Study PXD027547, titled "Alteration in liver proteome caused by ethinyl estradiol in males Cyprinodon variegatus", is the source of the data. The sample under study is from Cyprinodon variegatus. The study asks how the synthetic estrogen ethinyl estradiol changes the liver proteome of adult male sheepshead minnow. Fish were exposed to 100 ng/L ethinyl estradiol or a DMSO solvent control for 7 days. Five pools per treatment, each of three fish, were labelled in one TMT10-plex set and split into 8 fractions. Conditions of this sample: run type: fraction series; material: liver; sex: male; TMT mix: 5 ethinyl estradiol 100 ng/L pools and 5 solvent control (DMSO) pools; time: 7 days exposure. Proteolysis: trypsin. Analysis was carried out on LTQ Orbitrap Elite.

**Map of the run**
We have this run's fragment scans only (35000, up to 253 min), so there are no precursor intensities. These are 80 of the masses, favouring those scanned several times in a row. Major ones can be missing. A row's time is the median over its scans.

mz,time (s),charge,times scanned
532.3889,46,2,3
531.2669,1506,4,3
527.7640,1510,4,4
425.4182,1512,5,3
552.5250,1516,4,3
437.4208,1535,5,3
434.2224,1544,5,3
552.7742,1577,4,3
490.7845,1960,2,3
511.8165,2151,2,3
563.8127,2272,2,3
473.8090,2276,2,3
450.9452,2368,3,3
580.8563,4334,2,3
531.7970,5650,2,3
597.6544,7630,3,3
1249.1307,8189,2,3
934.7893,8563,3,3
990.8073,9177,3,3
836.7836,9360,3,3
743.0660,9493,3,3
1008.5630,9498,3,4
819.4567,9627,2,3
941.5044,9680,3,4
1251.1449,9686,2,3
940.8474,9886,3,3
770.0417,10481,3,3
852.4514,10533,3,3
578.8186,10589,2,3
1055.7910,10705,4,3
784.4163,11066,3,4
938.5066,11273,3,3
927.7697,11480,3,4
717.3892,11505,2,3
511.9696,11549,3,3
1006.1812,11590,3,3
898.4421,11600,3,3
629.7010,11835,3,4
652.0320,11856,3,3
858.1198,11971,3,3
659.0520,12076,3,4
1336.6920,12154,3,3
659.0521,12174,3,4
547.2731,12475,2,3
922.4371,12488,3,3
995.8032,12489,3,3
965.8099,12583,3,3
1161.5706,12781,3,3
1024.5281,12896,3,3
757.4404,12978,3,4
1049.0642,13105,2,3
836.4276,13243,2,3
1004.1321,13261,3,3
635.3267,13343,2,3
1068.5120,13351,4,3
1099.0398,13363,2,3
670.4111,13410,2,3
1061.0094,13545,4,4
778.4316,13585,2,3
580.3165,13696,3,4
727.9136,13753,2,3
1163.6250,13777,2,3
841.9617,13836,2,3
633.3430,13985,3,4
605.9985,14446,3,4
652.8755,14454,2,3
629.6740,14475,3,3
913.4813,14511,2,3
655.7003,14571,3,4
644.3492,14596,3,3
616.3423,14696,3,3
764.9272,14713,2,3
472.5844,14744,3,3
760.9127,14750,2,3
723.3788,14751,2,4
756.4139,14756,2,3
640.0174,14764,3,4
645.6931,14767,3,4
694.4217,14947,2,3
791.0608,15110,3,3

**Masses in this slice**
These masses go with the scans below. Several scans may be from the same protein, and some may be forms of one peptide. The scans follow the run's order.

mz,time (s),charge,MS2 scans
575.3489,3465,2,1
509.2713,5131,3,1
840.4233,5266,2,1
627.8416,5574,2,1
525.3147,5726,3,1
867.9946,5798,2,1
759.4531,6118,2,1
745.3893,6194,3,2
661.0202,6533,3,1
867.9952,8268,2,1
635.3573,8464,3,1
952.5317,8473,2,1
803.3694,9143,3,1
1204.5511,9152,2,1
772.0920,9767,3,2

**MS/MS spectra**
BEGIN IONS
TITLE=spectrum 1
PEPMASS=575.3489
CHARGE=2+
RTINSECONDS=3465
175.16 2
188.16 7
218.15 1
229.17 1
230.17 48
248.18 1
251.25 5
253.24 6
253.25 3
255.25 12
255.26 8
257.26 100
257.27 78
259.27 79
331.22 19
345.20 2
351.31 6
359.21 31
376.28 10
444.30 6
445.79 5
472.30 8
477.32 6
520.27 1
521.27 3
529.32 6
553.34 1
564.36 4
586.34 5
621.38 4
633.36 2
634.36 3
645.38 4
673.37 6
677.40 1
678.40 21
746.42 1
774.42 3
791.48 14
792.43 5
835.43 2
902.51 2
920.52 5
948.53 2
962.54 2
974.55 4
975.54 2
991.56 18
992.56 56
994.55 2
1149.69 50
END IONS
Interpreted peaks: y1 (376.28), y2 (477.32), y3 (564.36), y4 (621.38), y5 (678.40), y6 (791.48), b1 (359.21), b2 (472.30), b3 (529.32), b4 (586.34), b5 (673.37), b6 (774.42), a1 (331.22), a2 (444.30), a5 (645.38), a6 (746.42), p (1149.69), tag ion (230.17)
Best candidate: (+229.16)-EIGGSTK(+229.16)
Confidence: very high

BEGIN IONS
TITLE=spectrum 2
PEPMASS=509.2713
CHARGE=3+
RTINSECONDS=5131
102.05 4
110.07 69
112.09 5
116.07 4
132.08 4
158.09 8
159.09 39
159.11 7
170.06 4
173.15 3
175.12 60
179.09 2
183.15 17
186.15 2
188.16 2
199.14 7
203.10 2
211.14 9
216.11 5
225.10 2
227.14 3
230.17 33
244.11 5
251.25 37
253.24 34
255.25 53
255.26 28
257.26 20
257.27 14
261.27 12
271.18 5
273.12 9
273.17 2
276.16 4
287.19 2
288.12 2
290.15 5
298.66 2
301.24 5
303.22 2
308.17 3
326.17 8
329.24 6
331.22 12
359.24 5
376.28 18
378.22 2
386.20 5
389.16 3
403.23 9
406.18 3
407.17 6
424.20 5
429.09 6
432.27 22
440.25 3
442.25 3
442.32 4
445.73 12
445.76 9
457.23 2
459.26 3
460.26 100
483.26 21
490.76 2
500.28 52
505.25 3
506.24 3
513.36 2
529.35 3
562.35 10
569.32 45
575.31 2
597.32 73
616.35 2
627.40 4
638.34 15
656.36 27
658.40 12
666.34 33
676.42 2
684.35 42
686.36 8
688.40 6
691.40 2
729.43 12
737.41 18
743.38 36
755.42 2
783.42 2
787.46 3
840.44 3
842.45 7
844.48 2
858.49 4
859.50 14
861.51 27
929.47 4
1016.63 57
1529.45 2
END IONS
Interpreted peaks: y1 (175.12), y2 (290.15), y3 (403.23), y4 (500.28), y5 (686.36), y6 (743.38), y7 (842.45), y8 (929.47), b1 (331.22), b2 (460.26), b3 (597.32), b4 (684.35), b5 (783.42), b6 (840.44), y1-NH3 (158.09), y2-NH3 (273.12), y3-NH3 (386.20), y4-NH3 (483.26), b2-H2O (442.25), b4-H2O (666.34), a1 (303.22), a2 (432.27), a3 (569.32), a4 (656.36), a5 (755.42), int PL-CO (183.15), int PL (211.14), int GW-CO (216.11), int HS (225.10), int GW (244.11), int PLD (326.17), imm(E) (102.05), imm(H) (110.07), imm(R-NH3) (112.09), imm(W) (159.09), tag ion (230.17)
Best candidate: (+229.16)-TEHSVGWPLDR
Confidence: very high

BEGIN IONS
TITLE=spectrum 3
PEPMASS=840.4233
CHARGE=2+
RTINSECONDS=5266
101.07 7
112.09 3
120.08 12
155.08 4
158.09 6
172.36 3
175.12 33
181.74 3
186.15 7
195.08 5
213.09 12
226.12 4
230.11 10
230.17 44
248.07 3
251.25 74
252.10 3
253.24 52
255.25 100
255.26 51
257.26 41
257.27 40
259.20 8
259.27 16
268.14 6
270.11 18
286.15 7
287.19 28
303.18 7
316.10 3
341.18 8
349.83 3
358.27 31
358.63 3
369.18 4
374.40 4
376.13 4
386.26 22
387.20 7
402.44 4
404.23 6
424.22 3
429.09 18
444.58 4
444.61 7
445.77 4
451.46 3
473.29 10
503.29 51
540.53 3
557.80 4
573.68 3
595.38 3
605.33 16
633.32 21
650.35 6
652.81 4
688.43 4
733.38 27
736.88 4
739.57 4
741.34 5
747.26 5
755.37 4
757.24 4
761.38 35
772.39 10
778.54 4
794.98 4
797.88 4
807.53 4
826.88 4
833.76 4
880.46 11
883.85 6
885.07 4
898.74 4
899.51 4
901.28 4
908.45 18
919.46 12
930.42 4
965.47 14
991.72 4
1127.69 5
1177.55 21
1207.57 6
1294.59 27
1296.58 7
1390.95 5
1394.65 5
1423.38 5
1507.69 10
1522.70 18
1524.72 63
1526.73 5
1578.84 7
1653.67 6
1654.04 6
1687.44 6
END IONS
Interpreted peaks: y1 (175.12), y2 (303.18), y3 (404.23), y4 (503.29), y7 (772.39), y8 (919.46), y11 (1294.59), b1 (287.19), b2 (386.26), b3 (473.29), b4 (633.32), b5 (761.38), b6 (908.45), b7 (965.47), b9 (1177.55), y1-NH3 (158.09), y2-NH3 (286.15), y3-NH3 (387.20), y7-NH3 (755.37), a1 (259.20), a2 (358.27), a4 (605.33), a5 (733.38), a6 (880.46), int GPD (270.11), int GPDV (369.18), int SC(+57.02)Q (376.13), imm(Q) (101.07), imm(R-NH3) (112.09), imm(F) (120.08), tag ion (230.17)
Best candidate: (+229.16)-GVSC(+57.02)QFGPDVTQR
Confidence: very high

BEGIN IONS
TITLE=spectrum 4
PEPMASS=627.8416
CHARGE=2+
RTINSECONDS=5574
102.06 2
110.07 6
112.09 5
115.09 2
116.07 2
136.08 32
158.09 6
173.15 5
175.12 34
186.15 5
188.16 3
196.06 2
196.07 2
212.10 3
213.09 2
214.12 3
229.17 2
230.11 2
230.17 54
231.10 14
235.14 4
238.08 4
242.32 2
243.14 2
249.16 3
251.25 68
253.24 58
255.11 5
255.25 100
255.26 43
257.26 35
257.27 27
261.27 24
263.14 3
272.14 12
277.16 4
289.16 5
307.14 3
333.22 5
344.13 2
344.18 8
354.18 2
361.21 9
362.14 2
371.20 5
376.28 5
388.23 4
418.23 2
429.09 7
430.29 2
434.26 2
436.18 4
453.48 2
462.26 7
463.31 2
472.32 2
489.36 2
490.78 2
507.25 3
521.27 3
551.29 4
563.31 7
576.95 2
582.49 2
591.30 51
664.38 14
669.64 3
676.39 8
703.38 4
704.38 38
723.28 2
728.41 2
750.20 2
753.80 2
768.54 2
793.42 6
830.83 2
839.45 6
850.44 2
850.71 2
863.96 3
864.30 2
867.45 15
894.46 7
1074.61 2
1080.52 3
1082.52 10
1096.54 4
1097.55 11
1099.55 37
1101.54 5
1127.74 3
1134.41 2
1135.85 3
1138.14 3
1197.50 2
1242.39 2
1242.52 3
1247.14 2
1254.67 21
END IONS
Interpreted peaks: y1 (175.12), y2 (289.16), y3 (388.23), y4 (551.29), y5 (664.38), y6 (793.42), y7 (894.46), b1 (361.21), b2 (462.26), b3 (591.30), b4 (704.38), b5 (867.45), y1-NH3 (158.09), y2-NH3 (272.14), y3-NH3 (371.20), a1 (333.22), a2 (434.26), a3 (563.31), a4 (676.39), a5 (839.45), p (1254.67), int TEL (344.18), int TELY (507.25), imm(E) (102.06), imm(R-NH3) (112.09), imm(Y) (136.08), tag ion (230.17)
Best candidate: (+229.16)-MTELYVNR
Confidence: very high

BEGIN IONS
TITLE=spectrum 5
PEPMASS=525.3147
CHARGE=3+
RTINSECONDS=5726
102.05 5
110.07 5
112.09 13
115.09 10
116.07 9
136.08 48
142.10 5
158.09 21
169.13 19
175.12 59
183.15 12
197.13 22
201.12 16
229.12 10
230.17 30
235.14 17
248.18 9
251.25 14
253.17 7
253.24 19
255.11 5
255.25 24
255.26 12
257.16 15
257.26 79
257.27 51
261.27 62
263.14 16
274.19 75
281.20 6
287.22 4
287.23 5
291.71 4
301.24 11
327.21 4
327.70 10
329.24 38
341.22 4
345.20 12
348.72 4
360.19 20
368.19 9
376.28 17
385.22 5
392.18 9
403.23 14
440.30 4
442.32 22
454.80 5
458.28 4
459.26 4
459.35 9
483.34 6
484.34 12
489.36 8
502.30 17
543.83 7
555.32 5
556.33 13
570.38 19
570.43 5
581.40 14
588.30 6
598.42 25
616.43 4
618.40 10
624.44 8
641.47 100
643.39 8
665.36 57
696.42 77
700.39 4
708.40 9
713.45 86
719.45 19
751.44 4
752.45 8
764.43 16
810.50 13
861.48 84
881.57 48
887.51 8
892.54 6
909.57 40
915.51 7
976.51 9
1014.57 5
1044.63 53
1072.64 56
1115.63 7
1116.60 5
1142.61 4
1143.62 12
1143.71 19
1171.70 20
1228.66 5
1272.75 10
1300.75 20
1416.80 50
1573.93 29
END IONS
Interpreted peaks: y1 (175.12), y2 (274.19), y3 (403.23), y4 (502.30), y5 (665.36), y6 (764.43), y7 (861.48), y8 (976.51), b1 (329.24), b2 (442.32), b3 (598.42), b4 (713.45), b5 (810.50), b6 (909.57), b7 (1072.64), b8 (1171.70), b9 (1300.75), y1-NH3 (158.09), y2-NH3 (257.16), y3-H2O (385.22), y10-NH3 (1228.66), b3-NH3 (581.40), b4-NH3 (696.42), b4-NH3 2+ (348.72), b6-NH3 (892.54), a1 (301.24), a3 (570.43), a6 (881.57), a8 (1143.71), a9 (1272.75), p (1573.93), int PV-CO (169.13), int PV (197.13), int VE-CO (201.12), int VE (229.12), int VY-CO (235.14), int VY (263.14), int PVY (360.19), int YVE (392.18), int PVYV (459.26), int PVYVE (588.30), imm(E) (102.05), imm(R-NH3) (112.09), imm(Y) (136.08), tag ion (230.17)
Best candidate: (+229.16)-VLRDPVYVEVR
Confidence: very high

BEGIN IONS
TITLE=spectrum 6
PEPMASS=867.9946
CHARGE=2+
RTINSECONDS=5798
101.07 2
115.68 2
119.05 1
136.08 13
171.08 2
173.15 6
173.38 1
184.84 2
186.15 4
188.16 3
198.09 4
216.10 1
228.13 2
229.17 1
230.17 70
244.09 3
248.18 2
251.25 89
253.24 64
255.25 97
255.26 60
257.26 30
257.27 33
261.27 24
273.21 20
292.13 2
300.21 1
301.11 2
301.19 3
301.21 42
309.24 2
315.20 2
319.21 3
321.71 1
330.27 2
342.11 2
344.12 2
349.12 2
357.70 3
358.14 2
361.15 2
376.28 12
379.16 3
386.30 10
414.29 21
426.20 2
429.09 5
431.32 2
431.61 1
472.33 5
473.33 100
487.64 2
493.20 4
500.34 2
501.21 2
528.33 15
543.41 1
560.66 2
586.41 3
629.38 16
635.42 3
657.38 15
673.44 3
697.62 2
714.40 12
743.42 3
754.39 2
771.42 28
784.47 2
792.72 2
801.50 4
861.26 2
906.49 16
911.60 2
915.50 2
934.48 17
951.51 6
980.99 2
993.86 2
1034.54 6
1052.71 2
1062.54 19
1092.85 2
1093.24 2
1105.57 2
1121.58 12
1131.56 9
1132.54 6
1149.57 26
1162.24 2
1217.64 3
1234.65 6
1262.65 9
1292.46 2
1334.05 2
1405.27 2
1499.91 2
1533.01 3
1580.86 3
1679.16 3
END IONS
Interpreted peaks: y1 (376.28), y2 (473.33), y3 (586.41), y4 (673.44), y5 (801.50), b1 (301.21), b2 (414.29), b3 (528.33), b4 (657.38), b5 (714.40), b6 (771.42), b7 (934.48), b8 (1062.54), b9 (1149.57), b10 (1262.65), y5-NH3 (784.47), b6-NH3 (754.39), b9-H2O (1131.56), b9-NH3 (1132.54), a1 (273.21), a2 (386.30), a3 (500.34), a4 (629.38), a6 (743.42), a7 (906.49), a8 (1034.54), a9 (1121.58), int EGG (244.09), int NEG (301.11), int NEGG (358.14), int YQS-H2O (361.15), int YQS (379.16), imm(Q) (101.07), imm(Y) (136.08), tag ion (230.17)
Best candidate: (+229.16)-ALNEGGYQSIPK(+229.16)
Confidence: very high

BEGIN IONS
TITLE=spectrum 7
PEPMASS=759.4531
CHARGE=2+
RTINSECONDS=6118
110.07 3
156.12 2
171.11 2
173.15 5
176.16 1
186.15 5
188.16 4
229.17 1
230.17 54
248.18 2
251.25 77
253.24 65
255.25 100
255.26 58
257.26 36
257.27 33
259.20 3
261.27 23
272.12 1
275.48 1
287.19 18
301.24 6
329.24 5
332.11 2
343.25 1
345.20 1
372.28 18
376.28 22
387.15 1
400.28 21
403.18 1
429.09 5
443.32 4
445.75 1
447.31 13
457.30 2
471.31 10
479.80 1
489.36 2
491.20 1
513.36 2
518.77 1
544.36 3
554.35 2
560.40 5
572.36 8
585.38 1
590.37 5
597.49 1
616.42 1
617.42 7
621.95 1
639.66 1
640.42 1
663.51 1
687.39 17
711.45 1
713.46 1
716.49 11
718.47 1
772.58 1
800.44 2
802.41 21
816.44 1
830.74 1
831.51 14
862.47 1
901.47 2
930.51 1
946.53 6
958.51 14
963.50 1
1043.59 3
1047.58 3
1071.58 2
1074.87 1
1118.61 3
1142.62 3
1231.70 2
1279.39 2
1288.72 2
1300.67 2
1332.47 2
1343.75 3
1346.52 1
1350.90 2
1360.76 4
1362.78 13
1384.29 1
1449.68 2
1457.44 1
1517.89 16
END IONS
Interpreted peaks: y1 (376.28), y2 (447.31), y3 (560.40), y4 (617.42), y5 (716.49), y6 (831.51), y7 (946.53), y8 (1047.58), y9 (1118.61), y10 (1231.70), b1 (287.19), b2 (400.28), b3 (471.31), b4 (572.36), b5 (687.39), b6 (802.41), b7 (901.47), b8 (958.51), b9 (1071.58), b10 (1142.62), b4-H2O (554.35), a1 (259.20), a2 (372.28), a3 (443.32), a4 (544.36), a8 (930.51), a9 (1043.59), p (1517.89), int DVG (272.12), int TN(+0.98)D (332.11), int N(+0.98)DVG (387.15), tag ion (230.17)
Best candidate: (+229.16)-GIATN(+0.98)DVGIAK(+229.16)
Confidence: very high

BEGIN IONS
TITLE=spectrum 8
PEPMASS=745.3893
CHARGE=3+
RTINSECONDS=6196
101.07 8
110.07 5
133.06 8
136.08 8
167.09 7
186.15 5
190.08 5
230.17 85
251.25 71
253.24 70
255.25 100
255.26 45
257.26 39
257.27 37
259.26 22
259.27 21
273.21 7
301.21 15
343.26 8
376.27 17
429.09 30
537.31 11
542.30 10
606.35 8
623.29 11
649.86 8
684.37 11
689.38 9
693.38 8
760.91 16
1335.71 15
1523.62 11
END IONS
Interpreted peaks: no assignments
Best candidate: no reliable match

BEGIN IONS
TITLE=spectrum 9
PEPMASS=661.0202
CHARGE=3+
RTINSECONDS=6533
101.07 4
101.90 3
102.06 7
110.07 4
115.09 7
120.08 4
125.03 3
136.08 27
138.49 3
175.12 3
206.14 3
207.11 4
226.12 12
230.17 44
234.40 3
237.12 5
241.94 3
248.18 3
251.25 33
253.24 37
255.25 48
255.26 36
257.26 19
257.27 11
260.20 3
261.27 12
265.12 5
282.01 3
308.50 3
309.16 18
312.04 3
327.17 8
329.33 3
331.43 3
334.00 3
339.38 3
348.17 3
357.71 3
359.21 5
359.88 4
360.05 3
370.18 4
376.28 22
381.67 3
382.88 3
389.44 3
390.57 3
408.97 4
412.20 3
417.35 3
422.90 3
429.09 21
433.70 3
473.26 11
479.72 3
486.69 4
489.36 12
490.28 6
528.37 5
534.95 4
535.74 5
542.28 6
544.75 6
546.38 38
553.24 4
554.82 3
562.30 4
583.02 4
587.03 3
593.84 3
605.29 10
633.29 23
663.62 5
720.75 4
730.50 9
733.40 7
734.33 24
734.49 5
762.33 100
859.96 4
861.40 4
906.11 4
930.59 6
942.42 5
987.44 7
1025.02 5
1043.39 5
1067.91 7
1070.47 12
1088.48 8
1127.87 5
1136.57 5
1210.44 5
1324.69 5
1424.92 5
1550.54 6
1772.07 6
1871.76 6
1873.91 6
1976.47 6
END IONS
Interpreted peaks: y1 (376.28), y2 (489.36), y3 (546.38), y5 (730.50), b1 (359.21), b2 (473.26), b3 (633.29), b4 (762.33), b6 (987.44), b7 (1088.48), y3-H2O (528.37), b7-H2O (1070.47), a3 (605.29), a4 (734.33), int PQT-H2O (309.16), int PQT (327.17), imm(Q) (101.07), imm(E) (102.06), imm(Y) (136.08), tag ion (230.17)
Best candidate: (+229.16)-ENC(+57.02)EPQTYAIGLK(+229.16)
Confidence: very high

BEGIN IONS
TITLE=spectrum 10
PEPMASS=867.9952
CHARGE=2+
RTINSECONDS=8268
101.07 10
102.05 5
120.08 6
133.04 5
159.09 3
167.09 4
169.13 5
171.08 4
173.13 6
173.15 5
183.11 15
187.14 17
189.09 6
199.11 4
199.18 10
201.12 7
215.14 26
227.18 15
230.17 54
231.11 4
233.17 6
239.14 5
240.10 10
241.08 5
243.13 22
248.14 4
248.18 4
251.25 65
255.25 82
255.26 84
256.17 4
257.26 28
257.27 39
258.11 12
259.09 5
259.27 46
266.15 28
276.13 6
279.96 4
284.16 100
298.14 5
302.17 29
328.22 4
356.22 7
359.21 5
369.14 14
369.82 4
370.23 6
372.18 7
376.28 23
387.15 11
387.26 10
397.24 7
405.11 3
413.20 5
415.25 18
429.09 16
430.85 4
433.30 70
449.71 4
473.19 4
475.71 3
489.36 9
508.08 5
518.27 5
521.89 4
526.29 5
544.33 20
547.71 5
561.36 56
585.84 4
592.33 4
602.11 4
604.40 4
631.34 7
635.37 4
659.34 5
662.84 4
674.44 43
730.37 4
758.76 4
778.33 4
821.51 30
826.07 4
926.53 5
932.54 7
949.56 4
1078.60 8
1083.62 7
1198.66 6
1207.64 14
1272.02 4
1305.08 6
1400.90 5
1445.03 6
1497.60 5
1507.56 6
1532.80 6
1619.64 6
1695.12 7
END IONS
Interpreted peaks: y1 (376.28), y2 (433.30), y3 (561.36), y4 (674.44), y5 (821.51), y6 (949.56), y7 (1078.60), y8 (1207.64), b2 (201.12), b3 (302.17), b4 (415.25), y3-NH3 (544.33), y6-NH3 (932.54), b2-H2O (183.11), b3-H2O (284.16), b4-H2O (397.24), a2 (173.13), a4 (387.26), int TLL (328.22), int LLE (356.22), int EEQ-H2O (369.14), int LEE (372.18), int EEQ (387.15), imm(Q) (101.07), imm(E) (102.05), imm(F) (120.08), tag ion (230.17)
Best candidate: ISTLLEEQFLQGK(+229.16)
Confidence: very high

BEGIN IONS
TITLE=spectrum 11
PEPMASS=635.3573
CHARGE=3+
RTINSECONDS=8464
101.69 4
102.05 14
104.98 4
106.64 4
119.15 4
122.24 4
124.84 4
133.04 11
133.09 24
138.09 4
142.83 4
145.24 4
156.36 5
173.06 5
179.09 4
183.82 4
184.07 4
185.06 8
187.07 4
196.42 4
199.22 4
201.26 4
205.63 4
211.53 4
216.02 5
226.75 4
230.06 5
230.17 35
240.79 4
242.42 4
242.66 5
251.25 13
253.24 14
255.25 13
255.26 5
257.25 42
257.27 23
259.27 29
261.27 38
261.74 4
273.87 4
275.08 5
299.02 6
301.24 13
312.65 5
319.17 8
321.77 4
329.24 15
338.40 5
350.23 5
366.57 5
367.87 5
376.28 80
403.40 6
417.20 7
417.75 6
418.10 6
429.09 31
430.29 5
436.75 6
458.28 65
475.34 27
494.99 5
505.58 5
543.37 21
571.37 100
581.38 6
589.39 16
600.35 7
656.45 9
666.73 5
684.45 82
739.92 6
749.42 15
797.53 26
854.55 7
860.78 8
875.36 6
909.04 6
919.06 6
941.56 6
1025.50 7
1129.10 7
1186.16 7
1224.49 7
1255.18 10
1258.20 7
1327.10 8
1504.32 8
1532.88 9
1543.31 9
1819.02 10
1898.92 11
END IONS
Interpreted peaks: y1 (376.28), y2 (475.34), y3 (589.39), y4 (749.42), b1 (329.24), b2 (458.28), b3 (571.37), b4 (684.45), b5 (797.53), b6 (854.55), a1 (301.24), a2 (430.29), a3 (543.37), a4 (656.45), int GN(+0.98) (173.06), int GE (187.07), int C(+57.02)N (275.08), imm(E) (102.05), imm(C(cam)) (133.04), tag ion (230.17)
Best candidate: (+229.16)-VELLLGN(+0.98)GEC(+57.02)NVK(+229.16)
Confidence: high

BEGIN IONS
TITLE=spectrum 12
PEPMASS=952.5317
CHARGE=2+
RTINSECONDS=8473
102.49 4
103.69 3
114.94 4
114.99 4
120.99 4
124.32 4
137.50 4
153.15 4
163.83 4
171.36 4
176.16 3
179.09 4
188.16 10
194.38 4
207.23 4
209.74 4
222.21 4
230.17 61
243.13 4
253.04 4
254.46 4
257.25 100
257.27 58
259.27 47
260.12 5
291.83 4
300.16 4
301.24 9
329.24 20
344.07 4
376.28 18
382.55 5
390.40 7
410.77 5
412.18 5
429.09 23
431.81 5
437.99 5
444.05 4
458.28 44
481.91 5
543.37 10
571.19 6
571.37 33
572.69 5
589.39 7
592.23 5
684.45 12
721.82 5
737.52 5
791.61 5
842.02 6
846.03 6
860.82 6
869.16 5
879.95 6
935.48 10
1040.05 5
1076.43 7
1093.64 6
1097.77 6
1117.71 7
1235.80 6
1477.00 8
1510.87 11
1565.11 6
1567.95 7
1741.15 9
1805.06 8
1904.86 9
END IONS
Same neutral mass as scan 11, at another charge and at about the same time. The peaks in common include scan 11's b1, b2, b3, b4, y1 and y3.
Interpreted peaks: y1 (376.28), y3 (589.39), y6 (935.48), b1 (329.24), b2 (458.28), b3 (571.37), b4 (684.45), a1 (301.24), a3 (543.37), tag ion (230.17)
Best candidate: (+229.16)-VELLLGN(+0.98)GEC(+57.02)NVK(+229.16)
Confidence: high

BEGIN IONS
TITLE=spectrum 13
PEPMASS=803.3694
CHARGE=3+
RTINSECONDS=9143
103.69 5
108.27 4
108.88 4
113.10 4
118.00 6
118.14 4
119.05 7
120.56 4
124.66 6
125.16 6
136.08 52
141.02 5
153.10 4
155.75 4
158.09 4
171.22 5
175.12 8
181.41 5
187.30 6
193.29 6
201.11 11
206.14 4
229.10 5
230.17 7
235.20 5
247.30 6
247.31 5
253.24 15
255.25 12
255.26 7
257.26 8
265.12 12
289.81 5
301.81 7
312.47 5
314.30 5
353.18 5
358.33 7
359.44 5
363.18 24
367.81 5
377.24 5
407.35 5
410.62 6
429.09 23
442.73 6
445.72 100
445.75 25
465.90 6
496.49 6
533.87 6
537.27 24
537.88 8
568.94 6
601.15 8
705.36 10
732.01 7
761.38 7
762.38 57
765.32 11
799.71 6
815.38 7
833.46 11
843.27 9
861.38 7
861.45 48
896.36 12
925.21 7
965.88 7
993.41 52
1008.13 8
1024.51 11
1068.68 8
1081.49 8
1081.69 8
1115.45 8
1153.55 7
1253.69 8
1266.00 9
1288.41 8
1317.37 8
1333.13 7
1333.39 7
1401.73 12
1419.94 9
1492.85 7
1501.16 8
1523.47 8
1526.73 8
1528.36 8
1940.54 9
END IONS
Interpreted peaks: y1 (175.12), y3 (363.18), y7 (765.32), y8 (896.36), y9 (993.41), b1 (377.24), b2 (537.27), b4 (705.36), b5 (762.38), b6 (861.45), b7 (1024.51), b8 (1153.55), y1-NH3 (158.09), a6 (833.46), imm(Y) (136.08), tag ion (230.17)
Best candidate: (+229.16)-FC(+57.02)PAGVYEYVPMETGDGMR
Confidence: very high

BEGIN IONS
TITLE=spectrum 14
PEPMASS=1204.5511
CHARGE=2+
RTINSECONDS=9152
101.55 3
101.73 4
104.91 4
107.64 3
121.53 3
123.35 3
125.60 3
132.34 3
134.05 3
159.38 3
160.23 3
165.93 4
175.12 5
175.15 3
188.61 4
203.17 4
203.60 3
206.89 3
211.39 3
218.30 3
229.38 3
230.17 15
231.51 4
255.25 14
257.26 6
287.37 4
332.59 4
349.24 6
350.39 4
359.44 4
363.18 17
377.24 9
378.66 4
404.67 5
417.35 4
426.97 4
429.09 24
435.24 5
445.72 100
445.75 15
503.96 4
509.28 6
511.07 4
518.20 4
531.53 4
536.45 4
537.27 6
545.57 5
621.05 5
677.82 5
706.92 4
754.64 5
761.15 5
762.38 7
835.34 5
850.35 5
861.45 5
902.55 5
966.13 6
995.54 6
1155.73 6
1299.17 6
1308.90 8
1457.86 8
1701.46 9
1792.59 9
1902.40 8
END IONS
The same neutral mass as scan 13, in a different charge state and at about the same time. Recurring here: that scan's b1, b2, b5, b6, y1 and y3.
Interpreted peaks: y1 (175.12), y3 (363.18), b1 (377.24), b2 (537.27), b5 (762.38), b6 (861.45), y5-NH3 (518.20), a1 (349.24), a2 (509.28), tag ion (230.17)
Best candidate: (+229.16)-FC(+57.02)PAGVYEYVPMETGDGMR
Confidence: high

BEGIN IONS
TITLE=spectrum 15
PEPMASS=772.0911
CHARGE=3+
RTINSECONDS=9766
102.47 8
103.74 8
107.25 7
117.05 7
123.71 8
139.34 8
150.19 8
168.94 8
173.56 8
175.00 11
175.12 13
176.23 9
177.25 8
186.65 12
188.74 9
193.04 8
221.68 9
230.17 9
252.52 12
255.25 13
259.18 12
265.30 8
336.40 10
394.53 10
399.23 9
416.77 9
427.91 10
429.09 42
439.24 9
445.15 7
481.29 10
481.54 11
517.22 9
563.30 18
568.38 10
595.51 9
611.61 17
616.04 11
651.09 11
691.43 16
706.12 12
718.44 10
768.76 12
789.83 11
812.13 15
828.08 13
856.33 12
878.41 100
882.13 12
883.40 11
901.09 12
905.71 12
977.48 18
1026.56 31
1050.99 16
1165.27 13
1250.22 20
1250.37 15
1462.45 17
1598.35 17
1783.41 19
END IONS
Interpreted peaks: y1 (175.12), y12 (1026.56), b3 (563.30), b6 (878.41), b7 (977.48), tag ion (230.17)
Best candidate: (+229.16)-FADEADVVIVGGGPAGLSAAIR
Confidence: low

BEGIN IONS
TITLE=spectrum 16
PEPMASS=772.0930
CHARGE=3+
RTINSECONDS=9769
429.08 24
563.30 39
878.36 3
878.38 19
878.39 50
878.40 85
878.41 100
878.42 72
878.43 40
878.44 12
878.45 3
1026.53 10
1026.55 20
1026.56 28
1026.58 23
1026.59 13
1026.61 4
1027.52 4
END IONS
Interpreted peaks: y12 (1026.56), b3 (563.30), b6 (878.41)
Best candidate: (+229.16)-FADEADVVIVGGGPAGLSAAIR
Confidence: low

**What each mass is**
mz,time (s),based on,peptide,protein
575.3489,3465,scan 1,(+229.16)-EIGGSTK(+229.16),Zona pellucida sperm-binding protein 4 (A0A3Q2CVQ4)
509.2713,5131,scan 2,(+229.16)-TEHSVGWPLDR,Electron transfer flavoprotein-ubiquinone oxidoreductase (A0A3Q2DRP8)
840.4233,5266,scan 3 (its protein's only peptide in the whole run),(+229.16)-GVSC(+57.02)QFGPDVTQR,Serine/threonine-protein phosphatase (A0A3Q2CS60) (rests on one peptide)
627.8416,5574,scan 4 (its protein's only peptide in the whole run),(+229.16)-MTELYVNR,ethanolamine kinase (A0A3Q2GK70) (rests on one peptide)
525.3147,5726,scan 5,(+229.16)-VLRDPVYVEVR,Zona pellucida sperm-binding protein 4 (A0A3Q2CVQ4)
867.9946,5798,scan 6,(+229.16)-ALNEGGYQSIPK(+229.16),Electron transfer flavoprotein-ubiquinone oxidoreductase (A0A3Q2DRP8)
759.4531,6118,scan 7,(+229.16)-GIATN(+0.98)DVGIAK(+229.16),Electron transfer flavoprotein-ubiquinone oxidoreductase (A0A3Q2DRP8)
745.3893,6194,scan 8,no label,-
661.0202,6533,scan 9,(+229.16)-ENC(+57.02)EPQTYAIGLK(+229.16),Electron transfer flavoprotein-ubiquinone oxidoreductase (A0A3Q2DRP8)
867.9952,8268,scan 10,ISTLLEEQFLQGK(+229.16),40S ribosomal protein S8 (A0A3Q2EBP2)
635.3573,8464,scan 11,(+229.16)-VELLLGN(+0.98)GEC(+57.02)NVK(+229.16),Zona pellucida sperm-binding protein 4 (A0A3Q2CVQ4)
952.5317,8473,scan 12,(+229.16)-VELLLGN(+0.98)GEC(+57.02)NVK(+229.16),Zona pellucida sperm-binding protein 4 (A0A3Q2CVQ4)
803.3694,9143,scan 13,(+229.16)-FC(+57.02)PAGVYEYVPMETGDGMR,Electron transfer flavoprotein-ubiquinone oxidoreductase (A0A3Q2DRP8)
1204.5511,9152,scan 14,(+229.16)-FC(+57.02)PAGVYEYVPMETGDGMR,Electron transfer flavoprotein-ubiquinone oxidoreductase (A0A3Q2DRP8)
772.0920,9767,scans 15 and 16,(+229.16)-FADEADVVIVGGGPAGLSAAIR (uncertain),"Electron transfer flavoprotein-ubiquinone oxidoreductase (A0A3Q2DRP8), if the peptide is right"

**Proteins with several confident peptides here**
- Scans 1, 5, 11 and 12: 3 peptides of Zona pellucida sperm-binding protein 4 (A0A3Q2CVQ4). These scans cover residues 308-320, 343-353 and 478-484 of its 505 residues.
- Scans 2, 6, 7, 9, 13 and 14: 5 peptides of Electron transfer flavoprotein-ubiquinone oxidoreductase (A0A3Q2DRP8). These scans cover residues 218-228, 269-281, 296-306, 370-381 and 565-583 of its 622 residues. Scans 15 and 16 may belong here too.